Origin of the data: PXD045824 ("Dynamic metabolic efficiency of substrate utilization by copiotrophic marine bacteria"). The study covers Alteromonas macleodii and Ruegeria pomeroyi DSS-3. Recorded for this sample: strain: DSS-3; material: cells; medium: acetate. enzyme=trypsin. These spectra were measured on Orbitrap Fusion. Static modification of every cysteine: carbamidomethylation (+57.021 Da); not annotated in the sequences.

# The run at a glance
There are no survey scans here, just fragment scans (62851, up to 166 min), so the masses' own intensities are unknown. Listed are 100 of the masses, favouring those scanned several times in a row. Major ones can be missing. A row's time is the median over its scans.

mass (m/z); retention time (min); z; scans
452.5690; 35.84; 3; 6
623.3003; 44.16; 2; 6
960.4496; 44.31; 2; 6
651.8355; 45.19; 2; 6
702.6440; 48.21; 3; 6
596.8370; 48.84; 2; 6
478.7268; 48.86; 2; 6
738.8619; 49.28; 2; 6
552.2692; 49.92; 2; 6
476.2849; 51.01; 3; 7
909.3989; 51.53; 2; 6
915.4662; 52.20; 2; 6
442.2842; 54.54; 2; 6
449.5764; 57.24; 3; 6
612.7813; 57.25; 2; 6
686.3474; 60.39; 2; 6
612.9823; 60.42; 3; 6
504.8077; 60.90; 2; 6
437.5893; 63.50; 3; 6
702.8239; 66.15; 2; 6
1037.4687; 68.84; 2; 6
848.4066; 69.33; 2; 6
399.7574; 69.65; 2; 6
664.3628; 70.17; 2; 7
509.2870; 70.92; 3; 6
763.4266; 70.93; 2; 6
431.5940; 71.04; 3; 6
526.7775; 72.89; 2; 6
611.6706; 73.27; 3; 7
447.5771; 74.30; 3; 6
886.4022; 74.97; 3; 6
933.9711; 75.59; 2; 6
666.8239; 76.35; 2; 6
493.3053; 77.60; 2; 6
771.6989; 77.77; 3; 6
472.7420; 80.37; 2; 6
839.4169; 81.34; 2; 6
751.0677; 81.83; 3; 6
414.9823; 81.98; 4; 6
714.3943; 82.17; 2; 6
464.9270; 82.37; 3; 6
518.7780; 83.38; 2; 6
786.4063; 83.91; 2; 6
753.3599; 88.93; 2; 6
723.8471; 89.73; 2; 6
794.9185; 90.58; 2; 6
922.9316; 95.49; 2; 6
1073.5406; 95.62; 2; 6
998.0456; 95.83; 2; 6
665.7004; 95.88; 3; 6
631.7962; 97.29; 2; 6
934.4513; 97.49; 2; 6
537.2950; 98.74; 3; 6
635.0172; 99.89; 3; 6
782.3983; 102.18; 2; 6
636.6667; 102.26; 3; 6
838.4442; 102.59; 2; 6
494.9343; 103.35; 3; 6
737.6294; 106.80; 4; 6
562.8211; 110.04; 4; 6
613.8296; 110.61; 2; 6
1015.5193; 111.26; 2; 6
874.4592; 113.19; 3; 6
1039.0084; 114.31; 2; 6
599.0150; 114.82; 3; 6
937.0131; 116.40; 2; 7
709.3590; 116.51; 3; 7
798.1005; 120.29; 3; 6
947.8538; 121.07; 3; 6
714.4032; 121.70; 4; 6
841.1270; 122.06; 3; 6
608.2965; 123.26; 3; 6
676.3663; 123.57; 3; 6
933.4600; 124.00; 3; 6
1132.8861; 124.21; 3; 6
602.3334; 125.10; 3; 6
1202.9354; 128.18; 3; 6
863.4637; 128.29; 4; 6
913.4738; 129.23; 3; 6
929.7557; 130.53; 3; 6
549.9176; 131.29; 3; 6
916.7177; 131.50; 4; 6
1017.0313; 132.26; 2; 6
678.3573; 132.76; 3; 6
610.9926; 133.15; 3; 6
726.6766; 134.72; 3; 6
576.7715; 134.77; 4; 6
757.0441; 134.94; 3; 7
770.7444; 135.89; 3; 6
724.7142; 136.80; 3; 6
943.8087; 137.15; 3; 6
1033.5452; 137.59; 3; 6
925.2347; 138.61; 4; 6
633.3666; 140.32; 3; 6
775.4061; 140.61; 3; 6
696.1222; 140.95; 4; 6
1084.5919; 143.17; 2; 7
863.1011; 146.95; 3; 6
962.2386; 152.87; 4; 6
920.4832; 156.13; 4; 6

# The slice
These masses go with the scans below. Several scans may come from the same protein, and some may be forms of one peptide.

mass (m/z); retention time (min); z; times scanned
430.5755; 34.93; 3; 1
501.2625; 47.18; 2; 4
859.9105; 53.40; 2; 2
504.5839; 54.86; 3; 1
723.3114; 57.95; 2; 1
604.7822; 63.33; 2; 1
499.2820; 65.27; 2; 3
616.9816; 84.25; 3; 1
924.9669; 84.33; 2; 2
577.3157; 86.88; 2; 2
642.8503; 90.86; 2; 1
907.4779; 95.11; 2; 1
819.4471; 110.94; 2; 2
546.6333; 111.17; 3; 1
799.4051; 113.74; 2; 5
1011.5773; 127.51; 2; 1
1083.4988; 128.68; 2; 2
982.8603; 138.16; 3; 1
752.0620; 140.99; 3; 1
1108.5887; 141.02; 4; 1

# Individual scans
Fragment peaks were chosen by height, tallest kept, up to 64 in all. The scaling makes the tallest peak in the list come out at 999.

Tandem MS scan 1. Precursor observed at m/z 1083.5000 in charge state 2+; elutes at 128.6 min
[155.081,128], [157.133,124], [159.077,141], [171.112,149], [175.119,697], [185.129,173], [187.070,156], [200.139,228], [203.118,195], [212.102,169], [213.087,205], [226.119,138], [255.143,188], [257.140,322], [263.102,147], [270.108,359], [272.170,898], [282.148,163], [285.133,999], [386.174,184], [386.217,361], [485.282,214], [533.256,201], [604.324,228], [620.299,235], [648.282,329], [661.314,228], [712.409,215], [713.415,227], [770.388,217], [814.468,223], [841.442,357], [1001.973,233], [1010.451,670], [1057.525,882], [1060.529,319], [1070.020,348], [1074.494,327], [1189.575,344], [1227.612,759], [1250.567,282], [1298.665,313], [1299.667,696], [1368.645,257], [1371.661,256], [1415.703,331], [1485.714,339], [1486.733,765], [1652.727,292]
Candidate: no peptide assigned

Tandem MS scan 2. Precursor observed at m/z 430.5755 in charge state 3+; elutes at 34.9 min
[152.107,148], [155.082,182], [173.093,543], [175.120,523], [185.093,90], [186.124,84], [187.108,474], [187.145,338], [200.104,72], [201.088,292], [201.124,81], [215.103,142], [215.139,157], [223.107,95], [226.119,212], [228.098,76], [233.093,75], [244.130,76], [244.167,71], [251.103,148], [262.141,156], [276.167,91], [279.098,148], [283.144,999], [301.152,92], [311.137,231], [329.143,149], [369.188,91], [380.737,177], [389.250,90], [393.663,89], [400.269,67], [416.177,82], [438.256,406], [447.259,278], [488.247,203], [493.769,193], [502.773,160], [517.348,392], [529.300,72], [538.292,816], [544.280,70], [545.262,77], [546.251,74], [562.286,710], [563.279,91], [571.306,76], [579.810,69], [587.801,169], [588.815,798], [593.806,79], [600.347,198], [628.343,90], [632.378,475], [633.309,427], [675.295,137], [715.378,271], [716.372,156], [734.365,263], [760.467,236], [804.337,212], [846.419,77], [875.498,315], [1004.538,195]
Candidate: LTAEDKDKITR - 90%
From: Transcriptional regulator, TetR family (SPO3299, Q5LNB3)
Assigned peaks: 538.292 is y9^2, 588.815 is y10^2, 175.120 is y1, 632.378 is y5, 438.256 is y7^2, 517.348 is y4, 187.145 is a2, 875.498 is y7, 760.467 is y6, 1004.538 is y8, 493.769 is y8-H2O^2, 380.737 is y6^2, 502.773 is y8^2, 215.139 is b2, 276.167 is y2, 389.250 is y3, 186.124 is y3-H2O^2, 579.810 is y10-H2O^2

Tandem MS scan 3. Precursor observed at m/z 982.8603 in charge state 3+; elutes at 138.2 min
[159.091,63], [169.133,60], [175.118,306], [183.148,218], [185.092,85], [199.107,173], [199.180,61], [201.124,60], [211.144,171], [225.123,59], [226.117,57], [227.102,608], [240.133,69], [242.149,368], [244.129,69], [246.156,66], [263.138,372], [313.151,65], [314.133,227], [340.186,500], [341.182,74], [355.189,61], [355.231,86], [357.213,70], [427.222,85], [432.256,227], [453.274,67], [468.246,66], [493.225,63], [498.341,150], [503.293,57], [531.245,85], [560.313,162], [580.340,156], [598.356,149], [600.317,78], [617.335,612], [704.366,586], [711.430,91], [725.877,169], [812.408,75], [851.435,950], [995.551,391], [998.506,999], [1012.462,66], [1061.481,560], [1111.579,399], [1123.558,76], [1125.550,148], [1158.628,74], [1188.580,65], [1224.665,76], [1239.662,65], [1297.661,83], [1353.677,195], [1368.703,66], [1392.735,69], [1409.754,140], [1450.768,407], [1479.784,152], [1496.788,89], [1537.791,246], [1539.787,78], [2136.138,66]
Candidate: LQIGSVLGPSQSEISPELLFFSGGAGTVR - 99%
From: Outer membrane protein, OMP85 family (SPO0868, Q5LV34)
Assigned peaks: 998.506 is y10, 851.435 is y9, 617.335 is y7, 227.102 is internal PE, 704.366 is y8, 340.186 is internal PEL, 1450.768 is y14, 1111.579 is y11, 242.149 is b2, 175.118 is y1, 1537.791 is y15, 432.256 is y4, 314.133 is internal SPE, 199.107 is internal PE-CO, 725.877 is y14^2, 560.313 is y6, 580.340 is b6-H2O, 1479.784 is b15-NH3, 598.356 is b6, 1409.754 is b14, 711.430 is b7, 1496.788 is b15, 355.231 is b3, 185.092 is internal PS, 600.317 is y7-NH3, 1224.665 is y12, 357.213 is internal IGSV, 1392.735 is b14-NH3, 244.129 is internal GSV, 313.151 is internal PSQ, 201.124 is internal IS, 225.123 is b2-NH3, 503.293 is y5, 226.117 is internal GSV-H2O

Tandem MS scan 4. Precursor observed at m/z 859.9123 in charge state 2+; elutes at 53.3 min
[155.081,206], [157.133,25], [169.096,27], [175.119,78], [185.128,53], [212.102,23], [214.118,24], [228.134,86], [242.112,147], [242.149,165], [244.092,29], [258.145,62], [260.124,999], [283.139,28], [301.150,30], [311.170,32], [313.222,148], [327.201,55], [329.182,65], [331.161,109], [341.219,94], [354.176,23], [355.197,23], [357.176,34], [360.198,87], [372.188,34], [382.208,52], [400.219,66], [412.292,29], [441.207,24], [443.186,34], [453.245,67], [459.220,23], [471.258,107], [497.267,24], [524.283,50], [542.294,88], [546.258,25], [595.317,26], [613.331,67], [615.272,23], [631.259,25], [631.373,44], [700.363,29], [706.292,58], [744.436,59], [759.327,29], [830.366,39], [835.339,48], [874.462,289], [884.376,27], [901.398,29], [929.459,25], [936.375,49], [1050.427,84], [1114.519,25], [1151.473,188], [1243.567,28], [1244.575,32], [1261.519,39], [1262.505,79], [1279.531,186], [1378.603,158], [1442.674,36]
Candidate: LAGVVQTNTECADNAR - 99%
From: 3-dehydroquinate dehydratase (SPO1135, Q5LUB9)
Assigned peaks: 1151.473 is y10, 1279.531 is y11, 242.149 is b3, 1378.603 is y12, 313.222 is a4, 341.219 is b4, 360.198 is y3, 228.134 is internal AGV, 1050.427 is y9, 1262.505 is y11-NH3, 175.119 is y1, 329.182 is internal VQT, 706.292 is y6, 327.201 is internal VVQ, 185.128 is b2, 936.375 is y8, 835.339 is y7, 1261.519 is y11-H2O, 311.170 is internal VQT-H2O, 759.327 is y14-NH3^2, 631.259 is y11-H2O^2, 546.258 is y5, 157.133 is a2

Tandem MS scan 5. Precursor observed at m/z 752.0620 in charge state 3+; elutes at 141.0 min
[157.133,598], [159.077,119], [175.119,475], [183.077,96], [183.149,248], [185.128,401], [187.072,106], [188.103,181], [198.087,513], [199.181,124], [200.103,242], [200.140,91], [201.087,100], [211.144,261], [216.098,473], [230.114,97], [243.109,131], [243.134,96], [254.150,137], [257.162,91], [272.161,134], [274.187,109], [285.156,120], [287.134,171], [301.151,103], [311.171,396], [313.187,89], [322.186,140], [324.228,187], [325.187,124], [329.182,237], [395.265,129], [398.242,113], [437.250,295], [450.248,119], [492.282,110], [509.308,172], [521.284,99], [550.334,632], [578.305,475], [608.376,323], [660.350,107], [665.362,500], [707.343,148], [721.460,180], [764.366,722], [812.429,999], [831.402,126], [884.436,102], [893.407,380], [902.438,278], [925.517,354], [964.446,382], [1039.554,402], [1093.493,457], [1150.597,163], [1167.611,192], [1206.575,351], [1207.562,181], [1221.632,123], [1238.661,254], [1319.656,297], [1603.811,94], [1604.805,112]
Candidate: ALSAQMTQALAQNLFDIYVR picked at isotope +1 - 90%
From: PpiC domain-containing protein (SPO2145, Q5LRI3)
Assigned peaks: 812.429 is y6, 550.334 is y4, 157.133 is a2, 665.362 is y5, 175.119 is y1, 1039.554 is y8, 185.128 is b2, 925.517 is y7, 437.250 is y3, 902.438 is b9, 1238.661 is y10, 200.103 is internal AQ, 1167.611 is y9, 287.134 is internal SAQ, 1150.597 is y9-NH3, 254.150 is b3-H2O, 272.161 is b3, 243.109 is internal QN, 831.402 is b8, 325.187 is b4-H2O, 1221.632 is y10-NH3, 159.077 is internal SA, 274.187 is y2, 301.151 is internal TQA, 884.436 is b9-H2O, 230.114 is internal TQ, 257.162 is y2-NH3, 313.187 is internal QAL
Probable second peptide in the scan: NTIPILANVLIEAEGEGAQFR [z=3] - 216.098 is b2, 322.186 is y2, 329.182 is b3, 450.248 is y3, 521.284 is y4, 578.305 is y5, 707.343 is y6, 764.366 is y7, 893.407 is y8, 964.446 is y9, 1093.493 is y10, 1206.575 is y11, 1319.656 is y12, 1603.811 is y15

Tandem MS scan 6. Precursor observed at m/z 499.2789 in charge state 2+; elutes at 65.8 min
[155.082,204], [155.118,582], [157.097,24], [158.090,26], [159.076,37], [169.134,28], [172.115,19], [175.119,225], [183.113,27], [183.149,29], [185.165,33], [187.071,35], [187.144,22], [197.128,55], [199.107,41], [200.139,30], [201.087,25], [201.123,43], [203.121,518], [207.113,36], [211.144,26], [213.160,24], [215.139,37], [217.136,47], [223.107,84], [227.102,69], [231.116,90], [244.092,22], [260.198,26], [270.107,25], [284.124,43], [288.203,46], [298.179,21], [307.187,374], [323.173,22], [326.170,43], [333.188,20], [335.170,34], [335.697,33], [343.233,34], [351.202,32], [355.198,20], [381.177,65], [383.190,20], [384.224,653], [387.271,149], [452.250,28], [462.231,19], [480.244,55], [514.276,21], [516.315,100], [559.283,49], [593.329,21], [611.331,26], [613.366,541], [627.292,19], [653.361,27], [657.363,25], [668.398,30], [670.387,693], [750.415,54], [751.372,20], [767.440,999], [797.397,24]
Candidate: VMPGPEVIR - 99%
From: 3-dehydroquinate dehydratase (SPO1135, Q5LUB9)
Assigned peaks: 767.440 is y7, 670.387 is y6, 384.224 is y7^2, 613.366 is y5, 203.121 is a2, 307.187 is y5^2, 175.119 is y1, 155.082 is internal PG, 387.271 is y3, 516.315 is y4, 231.116 is b2, 227.102 is internal PE, 381.177 is internal PGPE, 480.244 is internal PGPEV, 750.415 is y7-NH3, 288.203 is y2, 284.124 is internal GPE, 326.170 is internal PEV, 199.107 is internal PE-CO, 185.165 is internal VI-CO, 335.697 is y6^2, 653.361 is y6-NH3, 158.090 is y1-NH3, 213.160 is internal VI, 298.179 is y5-H2O^2, 593.329 is internal PGPEVI, 383.190 is internal GPEV

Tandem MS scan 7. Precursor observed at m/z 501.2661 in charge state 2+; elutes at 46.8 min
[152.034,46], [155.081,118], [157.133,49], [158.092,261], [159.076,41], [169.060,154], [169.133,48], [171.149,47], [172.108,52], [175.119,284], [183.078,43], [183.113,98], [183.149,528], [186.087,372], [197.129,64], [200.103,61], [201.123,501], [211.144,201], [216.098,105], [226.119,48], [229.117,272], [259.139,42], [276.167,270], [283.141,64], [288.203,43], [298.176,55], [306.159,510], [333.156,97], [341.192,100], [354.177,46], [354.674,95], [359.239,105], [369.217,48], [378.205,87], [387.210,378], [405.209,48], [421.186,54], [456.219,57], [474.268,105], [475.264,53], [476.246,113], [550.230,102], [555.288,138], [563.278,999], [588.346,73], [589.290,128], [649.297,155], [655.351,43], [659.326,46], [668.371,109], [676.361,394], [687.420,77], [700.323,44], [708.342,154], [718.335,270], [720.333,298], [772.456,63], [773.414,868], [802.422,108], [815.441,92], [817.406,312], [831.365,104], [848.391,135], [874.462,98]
Candidate: VEPLSAETR - 99%
From: Outer membrane protein, OMP85 family (SPO0868, Q5LV34)
Assigned peaks: 563.278 is y5, 773.414 is y7, 183.149 is internal PL-CO, 201.123 is a2, 676.361 is y6, 387.210 is y7^2, 175.119 is y1, 229.117 is b2, 276.167 is y2, 158.092 is y1-NH3, 211.144 is internal PL, 476.246 is y4, 378.205 is y7-H2O^2, 298.176 is a3, 405.209 is y3, 259.139 is y2-NH3, 159.076 is internal SA
Probable second peptide in the scan: NAFIVDGHK [z=2] - 186.087 is b2, 333.156 is b3, 341.192 is y3, 456.219 is y4, 555.288 is y5, 668.371 is y6, 815.441 is y7

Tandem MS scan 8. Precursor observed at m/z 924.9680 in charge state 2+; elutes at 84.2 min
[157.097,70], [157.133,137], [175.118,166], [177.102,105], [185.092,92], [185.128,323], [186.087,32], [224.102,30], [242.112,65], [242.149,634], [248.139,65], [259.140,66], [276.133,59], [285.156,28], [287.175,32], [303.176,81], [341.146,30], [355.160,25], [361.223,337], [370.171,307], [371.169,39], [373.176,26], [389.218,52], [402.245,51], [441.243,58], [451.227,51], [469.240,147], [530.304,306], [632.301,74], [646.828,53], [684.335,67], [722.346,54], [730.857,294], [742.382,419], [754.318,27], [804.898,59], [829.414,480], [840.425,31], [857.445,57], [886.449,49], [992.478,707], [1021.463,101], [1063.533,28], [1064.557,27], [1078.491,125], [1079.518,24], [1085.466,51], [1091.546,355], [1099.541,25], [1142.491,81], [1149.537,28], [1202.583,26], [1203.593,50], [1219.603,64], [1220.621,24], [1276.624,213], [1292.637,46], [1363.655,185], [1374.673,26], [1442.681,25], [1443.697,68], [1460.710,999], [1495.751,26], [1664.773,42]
Candidate: IAGFPSGQVYSPDQVQR - 99%
From: Outer membrane protein, OMP85 family (SPO0868, Q5LV34)
Assigned peaks: 1460.710 is y13, 992.478 is y8, 242.149 is b3, 829.414 is y7, 742.382 is y6, 1091.546 is y9, 361.223 is a4, 185.128 is b2, 370.171 is internal PSGQ, 530.304 is y4, 730.857 is y13^2, 1276.624 is y11, 1363.655 is y12, 175.118 is y1, 469.240 is internal PSGQV, 157.133 is a2, 185.092 is internal PS, 303.176 is y2, 632.301 is internal PSGQVY, 157.097 is internal PS-CO, 242.112 is internal PSG, 1219.603 is y10, 276.133 is internal AGF, 857.445 is b9, 722.346 is y13-NH3^2, 389.218 is b4, 402.245 is y3, 186.087 is internal GQ, 840.425 is b9-NH3, 341.146 is internal PDQ, 224.102 is internal PSG-H2O, 285.156 is internal GQV, 1202.583 is y10-NH3

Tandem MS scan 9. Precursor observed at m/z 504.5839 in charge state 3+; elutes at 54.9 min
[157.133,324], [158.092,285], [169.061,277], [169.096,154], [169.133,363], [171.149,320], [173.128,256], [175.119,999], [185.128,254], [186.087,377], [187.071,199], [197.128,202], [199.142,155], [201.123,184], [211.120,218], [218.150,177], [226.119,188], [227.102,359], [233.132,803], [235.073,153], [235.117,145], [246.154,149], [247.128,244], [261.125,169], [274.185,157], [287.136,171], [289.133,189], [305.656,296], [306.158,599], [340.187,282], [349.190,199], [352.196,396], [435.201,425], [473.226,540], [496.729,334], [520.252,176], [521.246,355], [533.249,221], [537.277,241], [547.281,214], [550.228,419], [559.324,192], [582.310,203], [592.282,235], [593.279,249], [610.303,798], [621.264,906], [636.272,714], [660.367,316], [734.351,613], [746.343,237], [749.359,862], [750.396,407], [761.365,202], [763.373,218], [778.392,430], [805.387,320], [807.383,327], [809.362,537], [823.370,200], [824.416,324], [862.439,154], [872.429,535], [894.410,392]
Candidate: ARPGGNGPALADEMR - 99%
From: Transcriptional regulator, TetR family (SPO3299, Q5LNB3)
Assigned peaks: 175.119 is y1, 621.264 is y5, 610.303 is b7, 734.351 is y6, 306.158 is y2, 778.392 is b9, 435.201 is y3, 550.228 is y4, 750.396 is a9, 805.387 is y7, 305.656 is b7^2, 158.092 is y1-NH3, 593.279 is b7-NH3, 211.120 is b2-NH3, 582.310 is a7, 761.365 is b9-NH3, 289.133 is y2-NH3, 226.119 is internal GPA

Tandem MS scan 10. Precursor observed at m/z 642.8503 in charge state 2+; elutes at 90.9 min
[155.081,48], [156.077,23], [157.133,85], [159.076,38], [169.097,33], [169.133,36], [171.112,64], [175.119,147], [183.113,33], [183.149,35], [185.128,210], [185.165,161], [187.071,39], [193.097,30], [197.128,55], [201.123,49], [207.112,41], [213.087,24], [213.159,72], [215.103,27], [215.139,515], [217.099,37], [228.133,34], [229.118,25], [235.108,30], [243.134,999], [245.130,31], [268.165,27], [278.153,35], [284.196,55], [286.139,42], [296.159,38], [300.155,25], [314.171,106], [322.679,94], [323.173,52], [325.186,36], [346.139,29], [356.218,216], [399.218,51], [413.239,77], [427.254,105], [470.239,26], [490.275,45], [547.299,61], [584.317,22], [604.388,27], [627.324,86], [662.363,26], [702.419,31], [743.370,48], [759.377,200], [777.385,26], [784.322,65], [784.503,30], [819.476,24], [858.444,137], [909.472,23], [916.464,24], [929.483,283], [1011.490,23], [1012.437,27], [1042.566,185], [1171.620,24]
Candidate: IEIAVDPGPAFR - 99%
From: Outer membrane protein, OMP85 family (SPO0868, Q5LV34)
Assigned peaks: 243.134 is b2, 215.139 is a2, 929.483 is y9, 356.218 is b3, 185.128 is internal IA, 759.377 is y7, 1042.566 is y10, 175.119 is y1, 858.444 is y8, 314.171 is internal EIA, 427.254 is b4, 322.679 is y6^2, 627.324 is y6-NH3, 157.133 is internal IA-CO, 413.239 is internal EIAV, 171.112 is internal AV, 547.299 is y5, 284.196 is internal IAV, 323.173 is internal PGPA, 155.081 is internal PG, 490.275 is y4, 286.139 is internal AVD, 296.159 is internal EIA-H2O, 169.097 is internal PA, 215.103 is internal VD, 470.239 is internal PGPAF, 213.087 is internal DP

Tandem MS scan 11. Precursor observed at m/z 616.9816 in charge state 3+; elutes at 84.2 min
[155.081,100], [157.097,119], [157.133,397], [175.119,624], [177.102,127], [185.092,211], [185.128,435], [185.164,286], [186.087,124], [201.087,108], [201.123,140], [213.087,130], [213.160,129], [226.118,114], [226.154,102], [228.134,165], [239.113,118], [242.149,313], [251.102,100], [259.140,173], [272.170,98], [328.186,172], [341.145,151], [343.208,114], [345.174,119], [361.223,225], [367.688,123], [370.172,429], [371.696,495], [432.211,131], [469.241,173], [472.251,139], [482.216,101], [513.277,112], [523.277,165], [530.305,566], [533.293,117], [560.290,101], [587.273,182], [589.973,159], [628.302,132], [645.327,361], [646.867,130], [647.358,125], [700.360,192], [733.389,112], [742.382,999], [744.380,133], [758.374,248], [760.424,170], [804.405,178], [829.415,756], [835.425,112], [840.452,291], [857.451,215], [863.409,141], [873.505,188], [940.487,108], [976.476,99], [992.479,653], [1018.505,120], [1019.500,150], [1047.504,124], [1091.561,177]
Same neutral mass as scan 8, at another charge and at about the same time. Shared peaks include scan 8's b3, b9, y1, y4, y6, y7, y8 and y9.
Candidate: IAGFPSGQVYSPDQVQR - 99%
From: Outer membrane protein, OMP85 family (SPO0868, Q5LV34)
Assigned peaks: 742.382 is y6, 829.415 is y7, 992.479 is y8, 175.119 is y1, 530.305 is y4, 371.696 is y6^2, 185.128 is b2, 370.172 is internal PSGQ, 157.133 is a2, 645.327 is y5, 242.149 is b3, 758.374 is b8, 857.451 is b9, 185.092 is internal PS, 804.405 is y14^2, 1091.561 is y9, 469.241 is internal PSGQV, 228.134 is internal QV, 341.145 is internal PDQ, 628.302 is y5-NH3, 213.087 is internal PD, 186.087 is internal GQ, 157.097 is internal PS-CO, 513.277 is y4-NH3, 251.102 is internal YS

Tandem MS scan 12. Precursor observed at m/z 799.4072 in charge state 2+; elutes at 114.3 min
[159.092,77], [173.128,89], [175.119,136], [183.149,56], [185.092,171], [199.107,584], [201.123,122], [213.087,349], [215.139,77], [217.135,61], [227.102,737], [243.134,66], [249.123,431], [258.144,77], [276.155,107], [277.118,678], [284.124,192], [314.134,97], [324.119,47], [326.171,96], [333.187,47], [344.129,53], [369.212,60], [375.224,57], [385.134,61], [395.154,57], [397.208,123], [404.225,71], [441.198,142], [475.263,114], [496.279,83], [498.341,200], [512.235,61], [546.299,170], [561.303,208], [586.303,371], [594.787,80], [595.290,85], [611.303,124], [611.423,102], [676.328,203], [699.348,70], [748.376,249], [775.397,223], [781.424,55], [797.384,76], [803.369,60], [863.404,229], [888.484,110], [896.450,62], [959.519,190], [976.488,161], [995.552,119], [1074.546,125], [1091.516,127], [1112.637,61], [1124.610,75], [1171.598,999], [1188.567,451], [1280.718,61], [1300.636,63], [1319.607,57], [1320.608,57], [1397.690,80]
Candidate: LSPEPDALVDWVEK - 99%
From: 3-dehydroquinate dehydratase (SPO1135, Q5LUB9)
Assigned peaks: 1171.598 is y10, 586.303 is y10^2, 775.397 is y6, 561.303 is y4, 676.328 is y5, 284.124 is internal PDA, 959.519 is y8, 1074.546 is y9, 611.303 is internal PDALVD, 397.208 is internal PDAL, 201.123 is b2, 888.484 is y7, 276.155 is y2, 314.134 is internal SPE, 173.128 is a2, 496.279 is internal PDALV, 1397.690 is y12, 258.144 is y2-H2O, 159.092 is imm(W), 699.348 is y12^2, 1300.636 is y11, 375.224 is y3
Probable second peptide in the scan: FEMPDLDAMAAATGR [z=2] - 175.119 is y1, 277.118 is b2, 333.187 is y3, 404.225 is y4, 475.263 is y5, 546.299 is y6, 748.376 is y8, 863.404 is y9, 976.488 is y10, 1091.516 is y11, 1188.567 is y12, 1319.607 is y13

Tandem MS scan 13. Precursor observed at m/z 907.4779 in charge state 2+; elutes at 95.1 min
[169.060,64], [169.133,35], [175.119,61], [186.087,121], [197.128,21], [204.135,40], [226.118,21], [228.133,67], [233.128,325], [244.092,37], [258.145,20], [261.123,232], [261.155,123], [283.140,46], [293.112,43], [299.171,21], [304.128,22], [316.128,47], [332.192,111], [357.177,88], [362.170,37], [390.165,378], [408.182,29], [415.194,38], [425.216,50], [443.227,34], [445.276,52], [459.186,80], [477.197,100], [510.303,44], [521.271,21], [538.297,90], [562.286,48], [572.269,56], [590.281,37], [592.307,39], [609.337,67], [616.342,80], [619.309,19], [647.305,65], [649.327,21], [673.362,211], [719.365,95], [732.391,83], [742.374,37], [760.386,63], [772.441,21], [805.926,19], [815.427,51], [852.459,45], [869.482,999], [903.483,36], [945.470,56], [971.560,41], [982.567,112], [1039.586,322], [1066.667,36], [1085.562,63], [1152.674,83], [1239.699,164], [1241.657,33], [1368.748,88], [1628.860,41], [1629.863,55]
Candidate: GQPYESLGLPVGGNIAGGK - 99%
From: Outer membrane protein, OMP85 family (SPO0868, Q5LV34)
Assigned peaks: 869.482 is y10, 390.165 is internal PYE, 233.128 is internal PY-CO, 1039.586 is y12, 261.123 is internal PY, 673.362 is y8, 1239.699 is y14, 261.155 is y3, 186.087 is b2, 982.567 is y11, 332.192 is y4, 477.197 is internal PYES, 538.297 is internal PVGGNI, 1368.748 is y15, 1152.674 is y13, 616.342 is y7, 228.133 is internal NI, 647.305 is internal PYESLG, 169.060 is b2-NH3, 945.470 is b9, 1629.863 is y17+i, 445.276 is y5, 425.216 is internal PVGGN, 283.140 is b3, 852.459 is y10-NH3, 293.112 is internal YE, 1628.860 is y17, 204.135 is y2, 590.281 is internal PYESL, 169.133 is internal PV-CO, 226.118 is internal QP, 299.171 is internal NIA, 197.128 is internal PV, 258.145 is internal SLG, 805.926 is y17-H2O^2

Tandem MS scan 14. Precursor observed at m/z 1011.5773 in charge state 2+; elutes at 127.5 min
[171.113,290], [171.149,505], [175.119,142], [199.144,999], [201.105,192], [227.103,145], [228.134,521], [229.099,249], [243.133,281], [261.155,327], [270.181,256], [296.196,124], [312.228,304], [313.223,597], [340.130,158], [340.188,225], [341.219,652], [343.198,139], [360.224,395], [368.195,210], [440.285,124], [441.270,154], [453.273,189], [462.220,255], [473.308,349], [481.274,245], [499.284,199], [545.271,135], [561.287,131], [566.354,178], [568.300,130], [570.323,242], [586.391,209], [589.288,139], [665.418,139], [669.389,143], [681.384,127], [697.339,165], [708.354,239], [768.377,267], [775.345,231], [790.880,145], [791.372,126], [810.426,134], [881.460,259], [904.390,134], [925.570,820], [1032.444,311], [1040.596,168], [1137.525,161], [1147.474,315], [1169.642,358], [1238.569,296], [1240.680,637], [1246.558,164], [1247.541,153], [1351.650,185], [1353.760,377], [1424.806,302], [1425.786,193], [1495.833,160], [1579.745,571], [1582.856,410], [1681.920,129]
Candidate: AVGLVSAALAEDPELLIVNK - 99%
From: 3-dehydroquinate dehydratase (SPO1135, Q5LUB9)
Assigned peaks: 925.570 is y8, 341.219 is b4, 1240.680 is y11, 313.223 is a4, 228.134 is b3, 1582.856 is y15, 360.224 is y3, 1353.760 is y12, 1169.642 is y10, 473.308 is y4, 261.155 is y2, 1424.806 is y13, 171.113 is b2, 270.181 is internal VGL, 340.188 is internal PEL, 586.391 is y5, 453.273 is internal PELL, 566.354 is internal PELLI, 1040.596 is y9, 1495.833 is y14, 669.389 is b8, 343.198 is y3-NH3, 665.418 is internal PELLIV, 1681.920 is y16, 440.285 is b5
Probable second peptide in the scan: VVIEPMLTDQWFVDAEK [z=2] - 199.144 is b2, 312.228 is b3, 441.270 is b4, 462.220 is y4, 561.287 is y5, 708.354 is y6, 1137.525 is y9, 1238.569 is y10, 1351.650 is y11, 1579.745 is y13

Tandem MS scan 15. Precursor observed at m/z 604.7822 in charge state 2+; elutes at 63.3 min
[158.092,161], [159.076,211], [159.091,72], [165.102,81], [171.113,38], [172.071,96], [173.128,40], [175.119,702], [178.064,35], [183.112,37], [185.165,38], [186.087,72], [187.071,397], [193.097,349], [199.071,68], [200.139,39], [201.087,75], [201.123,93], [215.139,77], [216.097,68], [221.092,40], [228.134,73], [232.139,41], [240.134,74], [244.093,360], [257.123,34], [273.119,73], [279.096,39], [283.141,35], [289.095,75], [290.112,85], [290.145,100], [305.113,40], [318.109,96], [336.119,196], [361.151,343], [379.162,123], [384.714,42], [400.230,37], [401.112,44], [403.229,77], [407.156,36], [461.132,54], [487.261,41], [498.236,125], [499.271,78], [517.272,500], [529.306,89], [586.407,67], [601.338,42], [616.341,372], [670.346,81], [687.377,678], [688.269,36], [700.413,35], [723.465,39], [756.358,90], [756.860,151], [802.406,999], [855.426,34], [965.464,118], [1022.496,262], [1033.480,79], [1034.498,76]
Candidate: ADGYDAVNLDR - 99%
From: Transcriptional regulator, TetR family (SPO3299, Q5LNB3)
Assigned peaks: 802.406 is y7, 175.119 is y1, 687.377 is y6, 517.272 is y4, 187.071 is b2, 616.341 is y5, 244.093 is b3, 193.097 is internal GY-CO, 1022.496 is y9, 159.076 is a2, 336.119 is internal DGY, 158.092 is y1-NH3, 379.162 is a4, 965.464 is y8, 290.145 is y2, 670.346 is y6-NH3, 403.229 is y3, 228.134 is internal NL, 273.119 is y2-NH3, 216.097 is a3, 221.092 is internal GY, 279.096 is internal YD, 200.139 is internal NL-CO, 171.113 is internal AV, 407.156 is b4

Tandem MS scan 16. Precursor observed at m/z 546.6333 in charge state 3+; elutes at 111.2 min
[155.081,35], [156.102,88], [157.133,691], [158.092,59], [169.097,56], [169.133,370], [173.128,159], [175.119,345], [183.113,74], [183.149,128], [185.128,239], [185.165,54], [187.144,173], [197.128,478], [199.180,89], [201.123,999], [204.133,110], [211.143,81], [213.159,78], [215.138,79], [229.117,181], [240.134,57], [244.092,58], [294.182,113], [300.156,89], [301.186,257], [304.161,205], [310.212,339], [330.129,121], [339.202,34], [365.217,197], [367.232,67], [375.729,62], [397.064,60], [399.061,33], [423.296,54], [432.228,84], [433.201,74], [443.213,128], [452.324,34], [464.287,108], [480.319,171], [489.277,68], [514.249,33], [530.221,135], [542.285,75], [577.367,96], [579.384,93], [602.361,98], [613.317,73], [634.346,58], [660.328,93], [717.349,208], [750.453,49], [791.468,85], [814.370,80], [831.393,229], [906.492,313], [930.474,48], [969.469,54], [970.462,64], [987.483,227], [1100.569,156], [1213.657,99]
Candidate: DIPVLLGVNGLNEER - 99%
From: 3-dehydroquinate dehydratase (SPO1135, Q5LUB9)
Assigned peaks: 201.123 is a2, 175.119 is y1, 310.212 is internal IPV, 831.393 is y7, 987.483 is y9, 717.349 is y6, 304.161 is y2, 229.117 is b2, 480.319 is internal PVLLG, 1100.569 is y10, 530.221 is y4-NH3, 1213.657 is y11, 579.384 is internal PVLLGV, 660.328 is y5, 814.370 is y7-NH3, 433.201 is y3, 970.462 is y9-NH3, 158.092 is y1-NH3, 969.469 is y9-H2O, 423.296 is internal IPVL, 930.474 is y8

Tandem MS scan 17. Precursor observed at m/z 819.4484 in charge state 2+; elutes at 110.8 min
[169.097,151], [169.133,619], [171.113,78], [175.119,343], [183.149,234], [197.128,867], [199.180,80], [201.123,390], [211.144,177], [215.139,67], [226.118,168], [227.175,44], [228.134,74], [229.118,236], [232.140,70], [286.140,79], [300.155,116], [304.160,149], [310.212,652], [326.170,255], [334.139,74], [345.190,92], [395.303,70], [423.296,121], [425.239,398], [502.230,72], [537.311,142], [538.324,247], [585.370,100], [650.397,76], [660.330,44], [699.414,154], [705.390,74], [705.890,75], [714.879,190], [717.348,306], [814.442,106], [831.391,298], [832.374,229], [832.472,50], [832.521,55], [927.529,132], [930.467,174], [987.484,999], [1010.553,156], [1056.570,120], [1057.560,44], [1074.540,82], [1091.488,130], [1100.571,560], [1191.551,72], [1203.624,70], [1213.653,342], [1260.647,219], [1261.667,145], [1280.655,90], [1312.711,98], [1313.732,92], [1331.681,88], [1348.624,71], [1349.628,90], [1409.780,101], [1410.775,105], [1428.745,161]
The same neutral mass as scan 16, at another charge and at about the same time. The peaks in common include scan 16's y2, y5, y6, y7, y8, y9, y10 and y11.
Candidate: DIPVLLGVNGLNEER - 99%
From: 3-dehydroquinate dehydratase (SPO1135, Q5LUB9)
Assigned peaks: 987.484 is y9, 197.128 is internal PV, 310.212 is internal IPV, 169.133 is internal PV-CO, 1100.571 is y10, 425.239 is b4, 201.123 is a2, 175.119 is y1, 1213.653 is y11, 717.348 is y6, 831.391 is y7, 326.170 is b3, 538.324 is b5, 229.118 is b2, 183.149 is internal IP-CO, 211.144 is internal IP, 930.467 is y8, 304.160 is y2, 423.296 is internal IPVL, 1410.775 is y13+i, 1409.780 is y13, 1312.711 is y12, 199.180 is internal LL-CO, 171.113 is internal LG, 705.890 is y13^2+i, 705.390 is y13^2, 228.134 is internal LN, 227.175 is internal LL, 660.330 is y5

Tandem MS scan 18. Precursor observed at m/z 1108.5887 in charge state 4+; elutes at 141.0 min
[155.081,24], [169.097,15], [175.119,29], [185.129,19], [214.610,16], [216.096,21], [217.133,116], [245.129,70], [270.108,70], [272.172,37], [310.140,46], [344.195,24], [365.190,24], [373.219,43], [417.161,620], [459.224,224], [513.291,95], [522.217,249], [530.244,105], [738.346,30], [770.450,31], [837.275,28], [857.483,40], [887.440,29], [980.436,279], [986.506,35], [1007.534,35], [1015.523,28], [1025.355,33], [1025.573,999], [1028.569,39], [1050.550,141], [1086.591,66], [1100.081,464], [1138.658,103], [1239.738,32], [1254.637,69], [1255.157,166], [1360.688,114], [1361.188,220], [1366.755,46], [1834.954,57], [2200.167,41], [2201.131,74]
Candidate: none found

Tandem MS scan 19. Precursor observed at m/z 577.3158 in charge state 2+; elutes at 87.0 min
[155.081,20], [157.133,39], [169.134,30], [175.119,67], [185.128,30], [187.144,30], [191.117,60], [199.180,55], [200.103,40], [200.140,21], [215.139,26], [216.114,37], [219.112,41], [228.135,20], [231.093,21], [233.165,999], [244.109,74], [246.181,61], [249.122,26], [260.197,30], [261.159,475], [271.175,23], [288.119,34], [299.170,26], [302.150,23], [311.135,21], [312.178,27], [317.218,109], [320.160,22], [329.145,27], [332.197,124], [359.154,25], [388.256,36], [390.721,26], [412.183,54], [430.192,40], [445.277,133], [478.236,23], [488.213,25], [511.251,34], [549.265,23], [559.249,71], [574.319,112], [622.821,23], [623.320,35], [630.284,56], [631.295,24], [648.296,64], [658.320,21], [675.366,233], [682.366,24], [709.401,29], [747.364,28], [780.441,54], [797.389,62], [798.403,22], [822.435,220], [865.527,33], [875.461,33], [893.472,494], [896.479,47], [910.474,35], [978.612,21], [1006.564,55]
Candidate: FLAFTEGAAVK - 99%
From: 3-dehydroquinate dehydratase (SPO1135, Q5LUB9)
Assigned peaks: 233.165 is a2, 893.472 is y9, 261.159 is b2, 675.366 is y7, 822.435 is y8, 445.277 is y5, 332.197 is b3, 574.319 is y6, 317.218 is y3, 246.181 is y2, 191.117 is internal AF-CO, 1006.564 is y10, 219.112 is internal AF, 200.103 is internal GAA, 157.133 is internal LA-CO, 388.256 is y4, 288.119 is internal TEG, 875.461 is y9-H2O, 185.128 is internal LA, 329.145 is internal EGAA, 249.122 is internal FT, 299.170 is internal GAAV, 359.154 is internal TEGA, 302.150 is internal AFT-H2O, 320.160 is internal AFT

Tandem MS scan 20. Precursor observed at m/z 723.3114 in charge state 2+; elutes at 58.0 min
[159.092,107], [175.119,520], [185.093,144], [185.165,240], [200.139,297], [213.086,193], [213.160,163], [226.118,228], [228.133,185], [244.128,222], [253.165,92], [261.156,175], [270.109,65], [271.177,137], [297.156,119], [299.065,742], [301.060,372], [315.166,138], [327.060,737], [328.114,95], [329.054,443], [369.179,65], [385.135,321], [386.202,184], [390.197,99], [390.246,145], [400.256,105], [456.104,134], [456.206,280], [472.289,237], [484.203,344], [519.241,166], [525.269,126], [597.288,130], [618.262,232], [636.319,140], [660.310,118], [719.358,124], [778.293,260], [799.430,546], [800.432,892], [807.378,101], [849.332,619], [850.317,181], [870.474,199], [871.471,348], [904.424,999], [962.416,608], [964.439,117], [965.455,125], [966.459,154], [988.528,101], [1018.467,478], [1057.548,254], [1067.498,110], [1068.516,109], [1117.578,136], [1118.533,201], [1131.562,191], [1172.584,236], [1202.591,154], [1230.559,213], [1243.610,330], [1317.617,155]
Candidate: DPDGVIACPACDR - 99%
From: Paraquat-inducible protein A (HW564_20075, A0A850LMG6)
Assigned peaks: 849.332 is y7, 962.416 is y8, 175.119 is y1, 484.203 is b5, 385.135 is b4, 456.206 is a5, 778.293 is y6, 618.262 is y5, 213.086 is b2, 185.093 is a2, 597.288 is b6, 328.114 is b3, 270.109 is internal PDG, 369.179 is internal PDGV

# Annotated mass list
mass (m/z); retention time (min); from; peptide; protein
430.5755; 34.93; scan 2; LTAEDKDKITR; Transcriptional regulator, TetR family (Q5LNB3)
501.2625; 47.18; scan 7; VEPLSAETR; Outer membrane protein, OMP85 family (Q5LV34)
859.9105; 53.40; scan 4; LAGVVQTNTECADNAR; 3-dehydroquinate dehydratase (Q5LUB9)
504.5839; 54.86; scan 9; ARPGGNGPALADEMR; Transcriptional regulator, TetR family (Q5LNB3)
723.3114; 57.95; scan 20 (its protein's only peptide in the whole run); DPDGVIACPACDR; Paraquat-inducible protein A (A0A850LMG6) (rests on one peptide)
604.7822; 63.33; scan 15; ADGYDAVNLDR; Transcriptional regulator, TetR family (Q5LNB3)
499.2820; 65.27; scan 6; VMPGPEVIR; 3-dehydroquinate dehydratase (Q5LUB9)
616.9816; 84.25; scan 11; IAGFPSGQVYSPDQVQR; Outer membrane protein, OMP85 family (Q5LV34)
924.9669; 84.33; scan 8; IAGFPSGQVYSPDQVQR; Outer membrane protein, OMP85 family (Q5LV34)
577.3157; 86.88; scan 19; FLAFTEGAAVK; 3-dehydroquinate dehydratase (Q5LUB9)
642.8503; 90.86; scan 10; IEIAVDPGPAFR; Outer membrane protein, OMP85 family (Q5LV34)
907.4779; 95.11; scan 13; GQPYESLGLPVGGNIAGGK; Outer membrane protein, OMP85 family (Q5LV34)
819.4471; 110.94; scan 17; DIPVLLGVNGLNEER; 3-dehydroquinate dehydratase (Q5LUB9)
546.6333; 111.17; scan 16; DIPVLLGVNGLNEER; 3-dehydroquinate dehydratase (Q5LUB9)
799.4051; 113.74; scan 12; LSPEPDALVDWVEK; 3-dehydroquinate dehydratase (Q5LUB9)
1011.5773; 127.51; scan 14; AVGLVSAALAEDPELLIVNK; 3-dehydroquinate dehydratase (Q5LUB9)
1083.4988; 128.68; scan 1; not assigned; -
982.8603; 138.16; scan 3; LQIGSVLGPSQSEISPELLFFSGGAGTVR; Outer membrane protein, OMP85 family (Q5LV34)
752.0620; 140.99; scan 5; ALSAQMTQALAQNLFDIYVR picked at isotope +1; PpiC domain-containing protein (Q5LRI3)
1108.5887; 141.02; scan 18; not assigned; -

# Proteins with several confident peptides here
- Scans 2, 9 and 15: 3 peptides of Transcriptional regulator, TetR family (SPO3299, Q5LNB3). These scans cover residues 3-13, 25-35 and 74-88 of its 194 residues.
- Scans 3, 7, 8, 10, 11 and 13: 5 peptides of Outer membrane protein, OMP85 family (SPO0868, Q5LV34). These scans cover residues 115-126, 132-140, 224-240 and 470-517 of its 601 residues.
- Scans 4, 6, 12, 14, 16, 17 and 19: 6 peptides of 3-dehydroquinate dehydratase (SPO1135, Q5LUB9). These scans cover residues 42-57, 64-72, 94-113 and 135-174 of its 183 residues.